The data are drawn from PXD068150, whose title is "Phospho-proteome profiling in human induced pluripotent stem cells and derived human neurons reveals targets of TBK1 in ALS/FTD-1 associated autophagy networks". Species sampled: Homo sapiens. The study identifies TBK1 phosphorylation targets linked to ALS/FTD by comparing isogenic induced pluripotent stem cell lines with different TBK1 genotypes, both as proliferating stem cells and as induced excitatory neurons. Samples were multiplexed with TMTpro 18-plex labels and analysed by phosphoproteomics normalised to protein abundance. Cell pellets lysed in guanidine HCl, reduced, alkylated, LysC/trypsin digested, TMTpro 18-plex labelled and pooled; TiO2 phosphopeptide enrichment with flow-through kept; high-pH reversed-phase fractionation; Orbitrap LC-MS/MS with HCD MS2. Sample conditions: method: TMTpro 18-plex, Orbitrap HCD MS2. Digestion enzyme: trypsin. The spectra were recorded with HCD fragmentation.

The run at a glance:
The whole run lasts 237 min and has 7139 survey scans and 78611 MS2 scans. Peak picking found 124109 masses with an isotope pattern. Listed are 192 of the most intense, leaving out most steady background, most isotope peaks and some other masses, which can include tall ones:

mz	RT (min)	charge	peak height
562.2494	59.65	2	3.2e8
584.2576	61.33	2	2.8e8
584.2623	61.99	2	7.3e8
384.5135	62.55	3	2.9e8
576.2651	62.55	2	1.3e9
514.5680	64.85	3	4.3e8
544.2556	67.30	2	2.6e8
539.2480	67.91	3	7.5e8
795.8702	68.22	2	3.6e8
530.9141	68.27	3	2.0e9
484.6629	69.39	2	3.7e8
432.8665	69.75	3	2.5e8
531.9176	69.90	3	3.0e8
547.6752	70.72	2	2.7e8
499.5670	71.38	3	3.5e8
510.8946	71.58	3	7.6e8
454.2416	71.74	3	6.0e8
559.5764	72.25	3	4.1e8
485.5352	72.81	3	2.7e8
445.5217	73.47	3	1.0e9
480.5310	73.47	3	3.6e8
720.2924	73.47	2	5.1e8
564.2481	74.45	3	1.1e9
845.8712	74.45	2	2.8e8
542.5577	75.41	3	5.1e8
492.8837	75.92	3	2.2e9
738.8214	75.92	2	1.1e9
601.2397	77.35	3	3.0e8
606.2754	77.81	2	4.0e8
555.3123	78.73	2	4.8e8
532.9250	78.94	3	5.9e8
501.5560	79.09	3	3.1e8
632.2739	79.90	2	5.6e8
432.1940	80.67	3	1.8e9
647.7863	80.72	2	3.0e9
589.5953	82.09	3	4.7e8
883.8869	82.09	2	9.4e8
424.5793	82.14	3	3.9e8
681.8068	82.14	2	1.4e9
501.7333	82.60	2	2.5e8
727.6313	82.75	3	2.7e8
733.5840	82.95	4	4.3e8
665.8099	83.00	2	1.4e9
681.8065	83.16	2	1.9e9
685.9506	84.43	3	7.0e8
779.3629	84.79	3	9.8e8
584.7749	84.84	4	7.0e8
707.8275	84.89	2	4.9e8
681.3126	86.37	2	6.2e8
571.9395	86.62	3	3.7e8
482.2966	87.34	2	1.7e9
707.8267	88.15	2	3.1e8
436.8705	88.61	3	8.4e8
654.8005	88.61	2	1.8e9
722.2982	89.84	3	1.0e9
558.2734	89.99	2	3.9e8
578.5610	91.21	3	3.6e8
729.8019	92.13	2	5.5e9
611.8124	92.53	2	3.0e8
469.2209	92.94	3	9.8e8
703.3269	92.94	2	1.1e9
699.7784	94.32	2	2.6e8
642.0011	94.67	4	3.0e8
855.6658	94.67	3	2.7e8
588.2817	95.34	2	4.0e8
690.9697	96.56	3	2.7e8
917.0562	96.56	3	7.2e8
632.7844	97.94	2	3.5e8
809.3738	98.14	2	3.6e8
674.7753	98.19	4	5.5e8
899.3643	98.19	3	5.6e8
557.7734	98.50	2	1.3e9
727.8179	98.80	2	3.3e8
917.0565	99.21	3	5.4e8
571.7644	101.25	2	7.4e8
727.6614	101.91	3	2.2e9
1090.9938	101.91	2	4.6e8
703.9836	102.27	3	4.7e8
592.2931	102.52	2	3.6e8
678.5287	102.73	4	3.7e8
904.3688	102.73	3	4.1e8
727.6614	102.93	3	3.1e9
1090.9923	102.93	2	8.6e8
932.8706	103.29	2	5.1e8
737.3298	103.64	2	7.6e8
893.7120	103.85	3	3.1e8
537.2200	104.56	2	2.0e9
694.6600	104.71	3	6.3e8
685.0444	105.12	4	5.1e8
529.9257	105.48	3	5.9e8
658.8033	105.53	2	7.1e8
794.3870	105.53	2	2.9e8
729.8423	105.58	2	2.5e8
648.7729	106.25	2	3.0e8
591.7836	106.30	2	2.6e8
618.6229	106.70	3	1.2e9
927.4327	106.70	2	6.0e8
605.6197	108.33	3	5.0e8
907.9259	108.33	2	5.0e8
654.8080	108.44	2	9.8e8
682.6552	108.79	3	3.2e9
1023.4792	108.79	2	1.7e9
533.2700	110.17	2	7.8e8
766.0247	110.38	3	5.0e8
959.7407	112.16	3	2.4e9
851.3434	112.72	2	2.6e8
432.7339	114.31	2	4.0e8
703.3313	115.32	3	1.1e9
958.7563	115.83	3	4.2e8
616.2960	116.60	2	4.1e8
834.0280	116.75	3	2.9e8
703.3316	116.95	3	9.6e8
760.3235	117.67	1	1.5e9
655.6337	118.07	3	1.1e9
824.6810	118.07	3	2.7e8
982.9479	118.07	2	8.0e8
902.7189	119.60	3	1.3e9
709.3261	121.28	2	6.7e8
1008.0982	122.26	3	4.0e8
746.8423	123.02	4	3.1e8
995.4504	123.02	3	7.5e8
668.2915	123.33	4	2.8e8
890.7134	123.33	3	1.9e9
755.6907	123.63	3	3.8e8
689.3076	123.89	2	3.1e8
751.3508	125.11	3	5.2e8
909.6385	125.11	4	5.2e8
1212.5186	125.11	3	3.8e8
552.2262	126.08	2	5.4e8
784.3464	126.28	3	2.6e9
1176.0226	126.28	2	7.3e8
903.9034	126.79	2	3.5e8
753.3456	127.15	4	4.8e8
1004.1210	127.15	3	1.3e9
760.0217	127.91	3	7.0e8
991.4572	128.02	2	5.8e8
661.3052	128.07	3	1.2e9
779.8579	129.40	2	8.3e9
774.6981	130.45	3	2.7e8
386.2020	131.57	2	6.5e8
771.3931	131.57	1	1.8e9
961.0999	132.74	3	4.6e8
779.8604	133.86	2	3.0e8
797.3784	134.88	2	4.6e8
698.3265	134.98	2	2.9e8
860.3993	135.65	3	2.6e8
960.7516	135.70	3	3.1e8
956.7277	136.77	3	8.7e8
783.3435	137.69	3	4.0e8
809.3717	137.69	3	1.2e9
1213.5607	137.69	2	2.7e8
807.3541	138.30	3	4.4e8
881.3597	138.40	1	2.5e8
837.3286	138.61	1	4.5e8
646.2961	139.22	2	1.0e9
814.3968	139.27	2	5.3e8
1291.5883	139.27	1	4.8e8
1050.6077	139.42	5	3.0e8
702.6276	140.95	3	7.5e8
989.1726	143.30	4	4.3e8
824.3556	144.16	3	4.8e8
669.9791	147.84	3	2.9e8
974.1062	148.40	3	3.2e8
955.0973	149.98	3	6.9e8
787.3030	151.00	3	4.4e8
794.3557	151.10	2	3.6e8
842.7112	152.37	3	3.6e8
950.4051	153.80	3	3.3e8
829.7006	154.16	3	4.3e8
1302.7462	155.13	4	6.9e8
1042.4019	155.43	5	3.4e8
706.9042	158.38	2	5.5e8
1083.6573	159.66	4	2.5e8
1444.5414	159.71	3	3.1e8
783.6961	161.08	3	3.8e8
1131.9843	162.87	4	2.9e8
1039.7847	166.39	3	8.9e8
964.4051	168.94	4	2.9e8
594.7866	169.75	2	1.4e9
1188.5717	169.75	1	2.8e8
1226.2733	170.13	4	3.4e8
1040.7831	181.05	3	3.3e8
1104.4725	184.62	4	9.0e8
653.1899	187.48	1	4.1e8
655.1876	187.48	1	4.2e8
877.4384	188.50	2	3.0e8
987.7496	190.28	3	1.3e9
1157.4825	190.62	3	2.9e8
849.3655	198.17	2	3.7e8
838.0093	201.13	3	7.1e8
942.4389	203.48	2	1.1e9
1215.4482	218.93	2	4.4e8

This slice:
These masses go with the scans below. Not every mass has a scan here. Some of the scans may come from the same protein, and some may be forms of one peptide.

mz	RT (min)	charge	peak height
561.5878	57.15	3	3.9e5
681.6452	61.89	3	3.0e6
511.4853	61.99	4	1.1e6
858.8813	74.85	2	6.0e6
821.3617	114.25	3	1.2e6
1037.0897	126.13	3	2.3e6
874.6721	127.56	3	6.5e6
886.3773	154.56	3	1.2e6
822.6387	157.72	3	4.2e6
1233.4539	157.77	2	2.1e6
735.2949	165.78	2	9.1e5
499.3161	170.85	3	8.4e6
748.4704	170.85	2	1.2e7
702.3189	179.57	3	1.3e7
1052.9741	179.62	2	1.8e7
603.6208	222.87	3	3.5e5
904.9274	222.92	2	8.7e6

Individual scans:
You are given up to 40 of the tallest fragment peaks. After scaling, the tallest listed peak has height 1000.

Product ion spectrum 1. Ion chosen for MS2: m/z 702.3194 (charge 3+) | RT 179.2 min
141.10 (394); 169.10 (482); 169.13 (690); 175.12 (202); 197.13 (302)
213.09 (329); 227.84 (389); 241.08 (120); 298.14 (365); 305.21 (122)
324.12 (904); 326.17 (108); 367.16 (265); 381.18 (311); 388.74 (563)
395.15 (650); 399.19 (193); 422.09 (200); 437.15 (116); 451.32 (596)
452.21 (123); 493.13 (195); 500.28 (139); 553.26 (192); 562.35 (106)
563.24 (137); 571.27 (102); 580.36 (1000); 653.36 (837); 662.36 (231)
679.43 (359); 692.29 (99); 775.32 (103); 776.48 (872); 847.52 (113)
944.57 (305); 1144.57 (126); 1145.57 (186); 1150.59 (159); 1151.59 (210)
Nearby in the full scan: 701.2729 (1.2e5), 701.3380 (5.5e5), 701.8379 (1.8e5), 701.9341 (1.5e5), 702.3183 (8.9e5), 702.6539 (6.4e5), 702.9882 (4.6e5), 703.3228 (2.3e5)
Matched peaks: 241.08 b2-H3PO4; 298.14 PAE internal; 305.21 cleaved tag; 326.17 PVE internal; 388.74 y4^2; 399.19 PAET internal; 422.09 b3-H3PO4; 451.32 y1; 493.13 b4-H3PO4; 562.35 y2-H2O; 571.27 PAETAT internal; 580.36 y2; 679.43 y3; 776.48 y4; 847.52 y5; 944.57 y6
Proposed sequence: (ac)-S(ph)ET(ph)APAETATPAPVEK(tmtpro)
Confidence: 0.85
Runners-up: (ac)-S(ph)ETAPAETAT(ph)PAPVEK(tmtpro), probability 0.10

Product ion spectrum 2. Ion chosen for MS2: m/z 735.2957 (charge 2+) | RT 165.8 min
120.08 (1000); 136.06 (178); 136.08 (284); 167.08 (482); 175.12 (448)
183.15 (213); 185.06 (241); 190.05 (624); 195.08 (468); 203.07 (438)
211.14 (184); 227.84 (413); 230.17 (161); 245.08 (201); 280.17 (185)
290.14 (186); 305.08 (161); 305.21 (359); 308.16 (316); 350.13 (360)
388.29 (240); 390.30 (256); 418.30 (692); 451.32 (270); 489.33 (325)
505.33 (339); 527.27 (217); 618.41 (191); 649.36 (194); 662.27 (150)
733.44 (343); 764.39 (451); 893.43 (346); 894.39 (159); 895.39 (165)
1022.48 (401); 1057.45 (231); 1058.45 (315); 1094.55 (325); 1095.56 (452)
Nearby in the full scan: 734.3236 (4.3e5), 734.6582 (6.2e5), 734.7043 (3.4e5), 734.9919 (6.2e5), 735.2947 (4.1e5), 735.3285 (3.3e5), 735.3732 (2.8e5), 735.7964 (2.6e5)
Matched peaks: 120.08 immonium F; 203.07 y2-H3PO4; 305.21 cleaved tag; 350.13 y3-H3PO4; 390.30 a1; 418.30 b1; 489.33 b2; 649.36 b3; 764.39 b4; 893.43 b5; 1022.48 b6
Proposed sequence: (tmtpro)-IAC(cam)DEEFS(ph)D
Confidence: 0.99

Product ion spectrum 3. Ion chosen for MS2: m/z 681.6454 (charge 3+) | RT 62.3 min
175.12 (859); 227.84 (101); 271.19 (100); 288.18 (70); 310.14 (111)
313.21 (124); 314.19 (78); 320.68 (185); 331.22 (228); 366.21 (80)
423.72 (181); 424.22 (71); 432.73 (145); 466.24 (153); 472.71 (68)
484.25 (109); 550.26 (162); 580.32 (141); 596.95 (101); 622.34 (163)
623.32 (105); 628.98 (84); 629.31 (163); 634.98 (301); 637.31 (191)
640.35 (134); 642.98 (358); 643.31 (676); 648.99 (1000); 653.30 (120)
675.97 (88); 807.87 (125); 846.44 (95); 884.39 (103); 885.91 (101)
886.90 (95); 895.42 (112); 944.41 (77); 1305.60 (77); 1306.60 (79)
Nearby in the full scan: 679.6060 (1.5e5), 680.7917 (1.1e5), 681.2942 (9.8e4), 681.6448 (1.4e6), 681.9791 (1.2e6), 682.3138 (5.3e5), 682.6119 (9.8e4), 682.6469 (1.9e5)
Matched peaks: 175.12 y1; 288.18 b2^2; 310.14 PPD internal; 313.21 y2-H2O; 314.19 y2-NH3; 320.68 y5^2; 331.22 y2; 366.21 b4-H3PO4^2; 423.72 b5-H3PO4^2; 466.24 PPDR internal; 472.71 b5^2; 550.26 y10^2; 622.34 y5-H2O; 623.32 y5-NH3; 640.35 y5; 648.99 prec-H3PO4^3; 653.30 b10-H3PO4^2; 675.97 prec-NH3^3; 807.87 b13-H3PO4^2; 846.44 b5-H3PO4; 885.91 b14-H3PO4^2; 944.41 b5; 1305.60 b10-H3PO4; 1306.60 b10-H3PO4 isotope
Proposed sequence: (tmtpro)-NRS(ph)SDGGSEEPPDRR
Confidence: 0.50
Runners-up: (tmtpro)-NRSS(ph)DGGSEEPPDRR, probability 0.40

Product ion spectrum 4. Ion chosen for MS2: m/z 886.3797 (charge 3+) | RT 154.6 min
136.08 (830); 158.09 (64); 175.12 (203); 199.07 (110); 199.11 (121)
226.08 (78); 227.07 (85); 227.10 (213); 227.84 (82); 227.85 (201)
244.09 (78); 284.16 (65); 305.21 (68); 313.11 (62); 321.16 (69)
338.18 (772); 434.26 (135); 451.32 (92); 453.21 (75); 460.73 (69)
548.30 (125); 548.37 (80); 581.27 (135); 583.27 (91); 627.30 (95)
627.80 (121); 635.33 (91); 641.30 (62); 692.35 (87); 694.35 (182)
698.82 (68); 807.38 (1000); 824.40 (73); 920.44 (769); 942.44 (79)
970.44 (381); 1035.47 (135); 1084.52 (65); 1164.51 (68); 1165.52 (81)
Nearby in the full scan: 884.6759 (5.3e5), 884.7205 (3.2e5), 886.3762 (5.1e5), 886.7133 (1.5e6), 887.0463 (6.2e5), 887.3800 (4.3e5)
Matched peaks: 136.08 immonium Y; 158.09 y1-NH3; 175.12 y1; 199.11 PE-CO internal; 226.08 EN-H2O internal; 227.10 PE internal; 244.09 EN internal; 305.21 cleaved tag; 321.16 y2-NH3; 338.18 y2; 434.26 b1; 453.21 y3; 460.73 y7^2; 548.30 b2; 581.27 y4; 583.27 PELQD internal; 635.33 b3; 692.35 b4; 694.35 y5; 807.38 b5; 920.44 y7; 942.44 a6; 970.44 b6; 1035.47 y8; 1164.51 y9; 1165.52 y9 isotope
Proposed sequence: (tmtpro)-ENSGDYIS(ph)ENEDPELQDYR
Confidence: 0.99

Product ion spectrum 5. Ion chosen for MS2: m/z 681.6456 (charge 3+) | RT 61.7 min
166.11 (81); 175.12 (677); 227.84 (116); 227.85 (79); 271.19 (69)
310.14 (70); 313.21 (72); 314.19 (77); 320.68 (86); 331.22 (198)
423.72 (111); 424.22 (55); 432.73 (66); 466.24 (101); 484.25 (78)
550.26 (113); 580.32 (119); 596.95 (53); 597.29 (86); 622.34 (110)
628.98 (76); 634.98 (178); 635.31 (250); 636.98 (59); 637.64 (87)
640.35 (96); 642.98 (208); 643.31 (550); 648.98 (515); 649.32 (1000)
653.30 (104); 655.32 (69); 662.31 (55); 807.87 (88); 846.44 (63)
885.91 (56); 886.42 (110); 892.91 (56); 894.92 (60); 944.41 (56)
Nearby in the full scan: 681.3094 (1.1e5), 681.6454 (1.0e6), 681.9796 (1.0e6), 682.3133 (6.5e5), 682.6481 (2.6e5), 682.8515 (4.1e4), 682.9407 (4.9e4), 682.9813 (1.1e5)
Matched peaks: 166.11 y2^2; 175.12 y1; 310.14 PPD internal; 313.21 y2-H2O; 314.19 y2-NH3; 320.68 y5^2; 331.22 y2; 423.72 b5-H3PO4^2; 466.24 PPDR internal; 550.26 y10^2; 622.34 y5-H2O; 640.35 y5; 648.98 prec-H3PO4^3; 649.32 prec-H3PO4^3 isotope; 653.30 b10-H3PO4^2; 807.87 b13-H3PO4^2; 846.44 b5-H3PO4; 885.91 b14-H3PO4^2; 886.42 b14-H3PO4^2 isotope; 944.41 b5
Proposed sequence: (tmtpro)-NRS(ph)SDGGSEEPPDRR
Confidence: 0.55
Runners-up: (tmtpro)-NRSS(ph)DGGSEEPPDRR, probability 0.35

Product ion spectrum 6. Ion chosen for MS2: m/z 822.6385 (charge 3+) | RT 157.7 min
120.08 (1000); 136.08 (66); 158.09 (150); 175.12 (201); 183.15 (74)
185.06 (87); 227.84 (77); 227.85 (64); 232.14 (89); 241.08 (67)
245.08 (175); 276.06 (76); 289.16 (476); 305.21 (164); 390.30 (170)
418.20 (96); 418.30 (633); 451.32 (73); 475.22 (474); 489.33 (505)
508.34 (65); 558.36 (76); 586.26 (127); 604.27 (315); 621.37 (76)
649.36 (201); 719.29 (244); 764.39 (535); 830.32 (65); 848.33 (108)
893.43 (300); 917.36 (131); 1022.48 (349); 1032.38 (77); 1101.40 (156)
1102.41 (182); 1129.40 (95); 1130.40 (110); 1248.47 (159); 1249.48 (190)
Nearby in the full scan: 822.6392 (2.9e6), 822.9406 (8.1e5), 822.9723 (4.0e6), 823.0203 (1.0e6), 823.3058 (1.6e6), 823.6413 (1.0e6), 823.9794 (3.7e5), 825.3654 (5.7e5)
Relative to scan 2, this peptide measures about 996.32 Da heavier. Recurring here: that scan's b1, b2, b3, b4, b5 and b6.
Matched peaks: 120.08 immonium F; 158.09 y1-NH3; 175.12 y1; 232.14 y2; 245.08 DE internal; 276.06 C(cam)D internal; 289.16 y3; 305.21 cleaved tag; 390.30 a1; 418.20 y4; 418.30 b1; 475.22 y5; 489.33 b2; 586.26 y6-H2O; 604.27 y6; 621.37 a3; 649.36 b3; 719.29 y7; 764.39 b4; 830.32 y8-H2O; 848.33 y8; 893.43 b5; 917.36 y9-H3PO4; 1022.48 b6; 1032.38 y10-H3PO4
Proposed sequence: (tmtpro)-IAC(cam)DEEFS(ph)DS(ph)EDEGEGGR
Confidence: 0.99

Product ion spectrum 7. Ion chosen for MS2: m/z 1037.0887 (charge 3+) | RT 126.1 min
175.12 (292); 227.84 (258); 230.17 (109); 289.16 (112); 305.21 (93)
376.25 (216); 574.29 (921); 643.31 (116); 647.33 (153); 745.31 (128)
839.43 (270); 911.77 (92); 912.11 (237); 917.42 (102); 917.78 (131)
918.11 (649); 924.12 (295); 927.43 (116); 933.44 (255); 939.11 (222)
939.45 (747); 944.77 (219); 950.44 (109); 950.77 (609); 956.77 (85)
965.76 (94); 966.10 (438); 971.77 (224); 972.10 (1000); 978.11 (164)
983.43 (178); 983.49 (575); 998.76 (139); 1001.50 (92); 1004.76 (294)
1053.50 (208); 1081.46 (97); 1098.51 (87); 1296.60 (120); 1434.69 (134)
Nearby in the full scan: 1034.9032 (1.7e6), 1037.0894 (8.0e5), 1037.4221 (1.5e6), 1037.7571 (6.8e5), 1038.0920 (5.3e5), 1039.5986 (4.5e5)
Matched peaks: 175.12 y1; 289.16 y2; 305.21 cleaved tag; 376.25 b1; 574.29 y5; 643.31 y6-H3PO4; 647.33 b4-H3PO4; 745.31 b4; 839.43 y8-H3PO4; 983.49 y10-H3PO4; 1081.46 y10; 1098.51 y11-H3PO4
Proposed sequence: (tmtpro)-ASS(ph)DGEGTM(ox)S(ph)RPASVDGSPVS(ph)PSTNR
Confidence: 0.20
Runners-up: (tmtpro)-AS(ph)SDGEGTM(ox)S(ph)RPASVDGSPVS(ph)PSTNR, probability 0.20; (tmtpro)-ASS(ph)DGEGTM(ox)SRPAS(ph)VDGSPVS(ph)PSTNR, probability 0.15; (tmtpro)-AS(ph)SDGEGTM(ox)SRPAS(ph)VDGSPVS(ph)PSTNR, probability 0.15

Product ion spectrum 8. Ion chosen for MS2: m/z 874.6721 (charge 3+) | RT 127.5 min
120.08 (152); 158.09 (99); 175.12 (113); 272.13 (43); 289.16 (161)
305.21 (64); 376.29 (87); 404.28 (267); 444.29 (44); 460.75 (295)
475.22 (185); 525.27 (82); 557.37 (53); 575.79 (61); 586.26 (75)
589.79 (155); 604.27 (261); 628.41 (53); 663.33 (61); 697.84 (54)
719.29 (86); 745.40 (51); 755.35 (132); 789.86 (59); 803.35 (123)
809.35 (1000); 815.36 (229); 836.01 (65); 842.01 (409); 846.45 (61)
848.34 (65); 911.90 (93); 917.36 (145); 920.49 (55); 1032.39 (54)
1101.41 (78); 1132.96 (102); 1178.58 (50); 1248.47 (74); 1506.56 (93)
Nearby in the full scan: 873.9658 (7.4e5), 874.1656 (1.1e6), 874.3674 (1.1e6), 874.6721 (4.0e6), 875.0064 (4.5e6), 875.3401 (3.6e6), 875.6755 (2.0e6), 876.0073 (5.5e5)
Against scan 6, the neutral mass is about 156.10 Da heavier. Recurring here: that scan's y1, y3, y5, y6, y7 and y8. Shifted by that mass: that scan's b4 to 920.49 (b5 here), b6 to 1178.58 (b7 here).
Matched peaks: 120.08 immonium F; 158.09 y1-NH3; 175.12 y1; 272.13 y3-NH3; 289.16 y3; 305.21 cleaved tag; 460.75 b5^2; 475.22 y5; 525.27 b6^2; 557.37 b2-NH3; 586.26 y6-H2O; 589.79 b7^2; 604.27 y6; 628.41 b3-NH3; 663.33 b8^2; 697.84 b9-H3PO4^2; 719.29 y7; 755.35 b10-H3PO4^2; 842.01 prec-H3PO4^3; 848.34 y8; 917.36 y9-H3PO4; 920.49 b5; 1032.39 y10-H3PO4; 1178.58 b7
Proposed sequence: (tmtpro)-RIAC(cam)DEEFS(ph)DS(ph)EDEGEGGR
Confidence: 0.99

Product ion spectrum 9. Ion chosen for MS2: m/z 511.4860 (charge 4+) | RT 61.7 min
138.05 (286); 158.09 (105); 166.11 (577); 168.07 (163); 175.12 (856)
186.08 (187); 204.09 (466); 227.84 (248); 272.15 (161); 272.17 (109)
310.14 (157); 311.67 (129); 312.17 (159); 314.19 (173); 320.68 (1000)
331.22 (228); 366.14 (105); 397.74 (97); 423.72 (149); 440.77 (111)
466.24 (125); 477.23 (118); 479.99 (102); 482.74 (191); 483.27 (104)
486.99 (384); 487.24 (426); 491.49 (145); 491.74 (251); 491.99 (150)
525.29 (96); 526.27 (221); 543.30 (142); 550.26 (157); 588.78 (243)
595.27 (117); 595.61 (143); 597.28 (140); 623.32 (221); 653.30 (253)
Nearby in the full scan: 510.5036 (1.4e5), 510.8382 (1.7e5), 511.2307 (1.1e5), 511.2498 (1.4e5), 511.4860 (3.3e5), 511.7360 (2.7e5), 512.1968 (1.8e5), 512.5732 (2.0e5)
Matched peaks: 158.09 y1-NH3; 166.11 y2^2; 175.12 y1; 272.15 y4^2; 310.14 PPD internal; 311.67 y5-H2O^2; 312.17 y5-NH3^2; 314.19 y2-NH3; 320.68 y5^2; 331.22 y2; 423.72 b5-H3PO4^2; 466.24 PPDR internal; 486.99 prec-H3PO4^4; 487.24 prec-H3PO4^4 isotope; 525.29 y4-H2O; 526.27 y4-NH3; 543.30 y4; 550.26 y10^2; 588.78 b9-H3PO4^2; 623.32 y5-NH3; 653.30 b10-H3PO4^2
Proposed sequence: (tmtpro)-NRS(ph)SDGGSEEPPDRR
Confidence: 0.50
Runners-up: (tmtpro)-NRSS(ph)DGGSEEPPDRR, probability 0.35

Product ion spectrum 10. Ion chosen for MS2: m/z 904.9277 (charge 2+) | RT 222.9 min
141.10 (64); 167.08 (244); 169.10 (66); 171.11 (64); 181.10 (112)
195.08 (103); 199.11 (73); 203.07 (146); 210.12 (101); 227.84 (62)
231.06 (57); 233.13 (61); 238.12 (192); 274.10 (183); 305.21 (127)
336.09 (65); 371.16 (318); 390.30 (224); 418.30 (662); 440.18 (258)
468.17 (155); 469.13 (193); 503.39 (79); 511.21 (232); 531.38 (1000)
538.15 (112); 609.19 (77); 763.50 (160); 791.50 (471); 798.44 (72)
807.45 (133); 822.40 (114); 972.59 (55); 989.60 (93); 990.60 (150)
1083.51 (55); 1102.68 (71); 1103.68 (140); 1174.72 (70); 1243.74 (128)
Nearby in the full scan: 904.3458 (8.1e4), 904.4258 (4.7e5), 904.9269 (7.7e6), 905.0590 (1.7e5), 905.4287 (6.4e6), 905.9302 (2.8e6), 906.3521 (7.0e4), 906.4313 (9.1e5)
Matched peaks: 141.10 PA-CO internal; 169.10 PA internal; 171.11 PT-CO internal; 181.10 PT-H2O internal; 199.11 PT internal; 203.07 y2-H3PO4; 274.10 y3-H3PO4; 305.21 cleaved tag; 336.09 AS(ph)P internal; 371.16 y4-H3PO4; 390.30 a1; 418.30 b1; 469.13 y4; 503.39 a2; 531.38 b2; 538.15 y5-H3PO4; 609.19 y6-H3PO4; 763.50 a4; 791.50 b4; 989.60 b6; 1102.68 b7
Proposed sequence: (tmtpro)-LLPYPTLAS(ph)PAS(ph)D
Confidence: 0.99

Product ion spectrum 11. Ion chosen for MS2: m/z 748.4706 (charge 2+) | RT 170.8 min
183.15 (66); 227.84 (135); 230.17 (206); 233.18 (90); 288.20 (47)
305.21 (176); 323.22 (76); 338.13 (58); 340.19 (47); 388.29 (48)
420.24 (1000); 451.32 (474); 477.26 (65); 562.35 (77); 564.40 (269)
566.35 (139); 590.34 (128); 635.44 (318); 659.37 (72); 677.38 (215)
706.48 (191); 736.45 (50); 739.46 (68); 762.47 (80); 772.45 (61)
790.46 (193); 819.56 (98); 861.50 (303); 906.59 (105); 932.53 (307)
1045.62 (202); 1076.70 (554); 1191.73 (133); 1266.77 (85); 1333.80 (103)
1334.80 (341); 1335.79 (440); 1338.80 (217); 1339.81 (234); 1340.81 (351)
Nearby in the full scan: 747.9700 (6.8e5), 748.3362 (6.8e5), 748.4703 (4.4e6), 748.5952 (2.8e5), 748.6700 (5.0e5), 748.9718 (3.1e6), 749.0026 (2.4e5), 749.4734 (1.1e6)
Matched peaks: 305.21 cleaved tag; 420.24 b1; 451.32 y1; 477.26 b2; 562.35 a3; 564.40 y2; 590.34 b3; 635.44 y3; 659.37 b4-H2O; 677.38 b4; 706.48 y4; 739.46 prec-H2O^2; 762.47 a5; 772.45 b5-H2O; 790.46 b5; 819.56 y5; 861.50 b6; 906.59 y6; 932.53 b7; 1045.62 b8; 1076.70 y8
Proposed sequence: (tmtpro)-N(deam)GLSLAALK(tmtpro)
Confidence: 0.99

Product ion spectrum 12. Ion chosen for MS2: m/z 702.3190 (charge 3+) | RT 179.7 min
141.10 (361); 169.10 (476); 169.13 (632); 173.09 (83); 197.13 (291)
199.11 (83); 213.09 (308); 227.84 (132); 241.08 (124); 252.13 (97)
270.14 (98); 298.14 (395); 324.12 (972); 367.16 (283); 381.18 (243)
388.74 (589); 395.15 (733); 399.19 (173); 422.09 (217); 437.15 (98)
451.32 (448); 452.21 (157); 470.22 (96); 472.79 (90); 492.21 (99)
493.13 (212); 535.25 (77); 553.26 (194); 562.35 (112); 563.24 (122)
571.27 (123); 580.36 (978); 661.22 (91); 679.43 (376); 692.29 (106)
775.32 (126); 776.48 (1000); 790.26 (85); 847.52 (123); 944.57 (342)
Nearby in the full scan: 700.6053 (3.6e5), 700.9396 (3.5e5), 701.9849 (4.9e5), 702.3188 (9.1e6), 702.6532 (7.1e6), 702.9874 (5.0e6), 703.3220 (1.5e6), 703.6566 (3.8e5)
Same precursor as scan 1. Shared peaks include scan 1's y1, y2, y3, y4, y4^2, y5 and y6.
Matched peaks: 141.10 AP-CO internal; 169.10 AP internal; 169.13 PV-CO internal; 173.09 TA internal; 197.13 PV internal; 199.11 TP internal; 241.08 b2-H3PO4; 252.13 ATP-H2O internal; 270.14 ATP internal; 298.14 PAE internal; 388.74 y4^2; 399.19 PAET internal; 422.09 b3-H3PO4; 451.32 y1; 470.22 PAETA internal; 472.79 y6^2; 493.13 b4-H3PO4; 562.35 y2-H2O; 571.27 PAETAT internal; 580.36 y2; 661.22 b6-H3PO4; 679.43 y3; 776.48 y4; 790.26 b7-H3PO4; 847.52 y5; 944.57 y6
Proposed sequence: (ac)-S(ph)ET(ph)APAETATPAPVEK(tmtpro)
Confidence: 0.98

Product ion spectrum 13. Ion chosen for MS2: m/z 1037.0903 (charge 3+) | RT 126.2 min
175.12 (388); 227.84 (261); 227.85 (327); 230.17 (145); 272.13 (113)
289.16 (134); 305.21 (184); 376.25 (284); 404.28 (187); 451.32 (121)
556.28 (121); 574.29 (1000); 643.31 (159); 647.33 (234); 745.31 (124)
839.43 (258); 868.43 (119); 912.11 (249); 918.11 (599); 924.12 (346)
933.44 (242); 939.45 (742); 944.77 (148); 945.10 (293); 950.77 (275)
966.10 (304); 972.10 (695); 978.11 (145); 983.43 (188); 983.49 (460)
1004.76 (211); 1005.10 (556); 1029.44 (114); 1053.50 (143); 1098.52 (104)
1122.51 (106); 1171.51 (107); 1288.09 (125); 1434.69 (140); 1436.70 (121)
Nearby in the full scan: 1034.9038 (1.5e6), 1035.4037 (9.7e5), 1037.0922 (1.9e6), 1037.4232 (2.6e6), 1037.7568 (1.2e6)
Matched peaks: 175.12 y1; 272.13 y2-NH3; 289.16 y2; 305.21 cleaved tag; 376.25 b1; 556.28 y5-H2O; 574.29 y5; 643.31 y6-H3PO4; 647.33 b4-H3PO4; 745.31 b4; 839.43 y8-H3PO4; 983.49 y10-H3PO4; 1098.52 y11-H3PO4
Proposed sequence: (tmtpro)-ASS(ph)DGEGTM(ox)S(ph)RPASVDGSPVS(ph)PSTNR
Confidence: 0.20
Runners-up: (tmtpro)-AS(ph)SDGEGTM(ox)S(ph)RPASVDGSPVS(ph)PSTNR, probability 0.15; (tmtpro)-ASS(ph)DGEGTM(ox)SRPAS(ph)VDGSPVS(ph)PSTNR, probability 0.15; (tmtpro)-AS(ph)SDGEGTM(ox)SRPAS(ph)VDGSPVS(ph)PSTNR, probability 0.15

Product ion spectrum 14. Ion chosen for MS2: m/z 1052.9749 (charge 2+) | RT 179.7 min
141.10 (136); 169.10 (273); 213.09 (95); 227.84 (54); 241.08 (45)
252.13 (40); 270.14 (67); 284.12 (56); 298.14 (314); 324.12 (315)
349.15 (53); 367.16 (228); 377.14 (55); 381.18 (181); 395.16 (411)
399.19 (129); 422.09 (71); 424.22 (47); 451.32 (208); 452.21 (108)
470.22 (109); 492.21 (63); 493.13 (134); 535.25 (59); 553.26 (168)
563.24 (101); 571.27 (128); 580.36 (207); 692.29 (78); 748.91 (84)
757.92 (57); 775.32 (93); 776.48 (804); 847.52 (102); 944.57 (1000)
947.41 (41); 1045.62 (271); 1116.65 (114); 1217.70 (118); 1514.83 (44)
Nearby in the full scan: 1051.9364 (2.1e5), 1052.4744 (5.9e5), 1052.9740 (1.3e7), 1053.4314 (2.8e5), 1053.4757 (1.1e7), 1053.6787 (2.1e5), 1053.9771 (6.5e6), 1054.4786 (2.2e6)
The same neutral mass as scan 12, at another charge and at about the same time. The peaks in common include that scan's y1, y2, y4, y5 and y6.
Matched peaks: 141.10 AP-CO internal; 169.10 AP internal; 241.08 b2-H3PO4; 252.13 ATP-H2O internal; 270.14 ATP internal; 298.14 PAE internal; 399.19 PAET internal; 422.09 b3-H3PO4; 451.32 y1; 470.22 PAETA internal; 493.13 b4-H3PO4; 571.27 PAETAT internal; 580.36 y2; 748.91 y12-H2O^2; 757.92 y12^2; 776.48 y4; 847.52 y5; 944.57 y6; 1045.62 y7; 1116.65 y8; 1217.70 y9; 1514.83 y12
Proposed sequence: (ac)-S(ph)ET(ph)APAETATPAPVEK(tmtpro)
Confidence: 0.99

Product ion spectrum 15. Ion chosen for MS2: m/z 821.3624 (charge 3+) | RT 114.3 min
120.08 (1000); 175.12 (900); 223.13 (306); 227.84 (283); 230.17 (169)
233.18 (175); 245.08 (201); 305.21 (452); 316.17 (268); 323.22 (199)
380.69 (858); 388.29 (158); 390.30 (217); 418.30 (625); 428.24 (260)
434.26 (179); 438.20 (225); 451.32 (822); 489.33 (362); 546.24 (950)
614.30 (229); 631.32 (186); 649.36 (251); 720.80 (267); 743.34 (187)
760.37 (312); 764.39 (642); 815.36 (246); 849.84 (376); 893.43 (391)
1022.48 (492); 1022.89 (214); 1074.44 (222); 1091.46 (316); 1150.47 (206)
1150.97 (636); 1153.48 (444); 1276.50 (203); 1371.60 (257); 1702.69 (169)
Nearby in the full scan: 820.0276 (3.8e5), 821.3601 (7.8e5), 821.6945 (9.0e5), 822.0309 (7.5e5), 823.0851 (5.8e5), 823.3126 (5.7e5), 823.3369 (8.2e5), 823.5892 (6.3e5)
Compared with scan 6, this peptide measures about 3.83 Da lighter. Recurring here: that scan's b1, b2, b3, b4, b5, b6 and y1.
Matched peaks: 120.08 immonium F; 175.12 y1; 223.13 y4^2; 245.08 DE internal; 305.21 cleaved tag; 316.17 y6^2; 380.69 y7^2; 390.30 a1; 418.30 b1; 428.24 y4-NH3; 438.20 y8^2; 489.33 b2; 546.24 y10^2; 614.30 y6-NH3; 631.32 y6; 649.36 b3; 720.80 y13^2; 743.34 y7-NH3; 760.37 y7; 764.39 b4; 815.36 prec-H2O^3; 849.84 y15^2; 893.43 b5; 1022.48 b6; 1022.89 y18^2; 1074.44 y10-NH3; 1091.46 y10; 1276.50 y12-NH3; 1371.60 b9; 1702.69 b12
Proposed sequence: (tmtpro)-IAC(cam)DEEFSDSEDEGEGGRR
Confidence: 0.99

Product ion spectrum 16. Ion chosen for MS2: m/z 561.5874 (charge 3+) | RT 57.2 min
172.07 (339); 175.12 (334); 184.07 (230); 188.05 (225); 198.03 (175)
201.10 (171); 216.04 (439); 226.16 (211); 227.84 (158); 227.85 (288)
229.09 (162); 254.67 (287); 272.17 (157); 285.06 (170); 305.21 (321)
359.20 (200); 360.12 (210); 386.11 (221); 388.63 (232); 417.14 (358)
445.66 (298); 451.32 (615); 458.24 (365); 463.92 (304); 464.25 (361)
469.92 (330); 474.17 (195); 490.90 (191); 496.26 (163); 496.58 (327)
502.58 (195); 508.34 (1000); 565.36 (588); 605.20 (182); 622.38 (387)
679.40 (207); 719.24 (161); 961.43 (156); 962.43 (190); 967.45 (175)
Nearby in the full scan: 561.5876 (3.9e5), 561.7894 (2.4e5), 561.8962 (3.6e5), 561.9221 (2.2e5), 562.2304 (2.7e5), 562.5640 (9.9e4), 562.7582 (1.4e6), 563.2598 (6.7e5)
Matched peaks: 172.07 GGG internal; 216.04 immonium Y(ph); 226.16 y1^2; 254.67 y2^2; 305.21 cleaved tag; 451.32 y1; 508.34 y2; 565.36 y3; 622.38 y4
Proposed sequence: (tmtpro)-M(ox)AY(ph)S(ph)QGGGK(tmtpro)
Confidence: 0.35

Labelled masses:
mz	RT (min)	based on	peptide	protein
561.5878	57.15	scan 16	(tmtpro)-M(ox)AY(ph)S(ph)QGGGK(tmtpro) (only a guess)	HDAC2, if the peptide is right
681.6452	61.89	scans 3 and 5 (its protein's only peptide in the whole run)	(tmtpro)-NRS(ph)SDGGSEEPPDRR (site uncertain)	TANC2 (rests on one peptide)
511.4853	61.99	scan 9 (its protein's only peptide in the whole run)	(tmtpro)-NRS(ph)SDGGSEEPPDRR (site uncertain)	TANC2 (rests on one peptide)
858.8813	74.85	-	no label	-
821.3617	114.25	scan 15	(tmtpro)-IAC(cam)DEEFSDSEDEGEGGRR	HDAC2
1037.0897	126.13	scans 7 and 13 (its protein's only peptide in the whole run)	(tmtpro)-ASS(ph)DGEGTM(ox)S(ph)RPASVDGSPVS(ph)PSTNR (only a guess)	IRS1, if the peptide is right (rests on one peptide)
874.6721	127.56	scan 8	(tmtpro)-RIAC(cam)DEEFS(ph)DS(ph)EDEGEGGR	HDAC2
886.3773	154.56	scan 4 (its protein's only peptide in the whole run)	(tmtpro)-ENSGDYIS(ph)ENEDPELQDYR	AKAP9 (rests on one peptide)
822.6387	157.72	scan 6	(tmtpro)-IAC(cam)DEEFS(ph)DS(ph)EDEGEGGR	HDAC2
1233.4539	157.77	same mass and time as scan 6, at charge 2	(tmtpro)-IAC(cam)DEEFS(ph)DS(ph)EDEGEGGR	HDAC2
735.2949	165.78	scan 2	(tmtpro)-IAC(cam)DEEFS(ph)D	HDAC2
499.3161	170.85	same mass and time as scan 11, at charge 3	(tmtpro)-N(deam)GLSLAALK(tmtpro)	H1-5
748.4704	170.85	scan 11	(tmtpro)-N(deam)GLSLAALK(tmtpro)	H1-5
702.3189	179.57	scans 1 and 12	(ac)-S(ph)ET(ph)APAETATPAPVEK(tmtpro)	H1-5
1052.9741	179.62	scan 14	(ac)-S(ph)ET(ph)APAETATPAPVEK(tmtpro)	H1-5
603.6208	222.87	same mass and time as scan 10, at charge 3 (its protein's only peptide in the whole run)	(tmtpro)-LLPYPTLAS(ph)PAS(ph)D	TFPT (rests on one peptide)
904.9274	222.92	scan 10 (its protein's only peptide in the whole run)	(tmtpro)-LLPYPTLAS(ph)PAS(ph)D	TFPT (rests on one peptide)

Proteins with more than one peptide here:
- Scans 1, 11, 12 and 14: 2 peptides of Histone H1.5 (H1-5, P16401). These scans cover residues 2-17 and 58-66 of its 226 residues.
- Scans 2, 6, 8 and 15: 4 peptides of Histone deacetylase 2 (HDAC2, Q92769). These scans cover residues 414-433 of its 488 residues. Scan 16 may belong here too.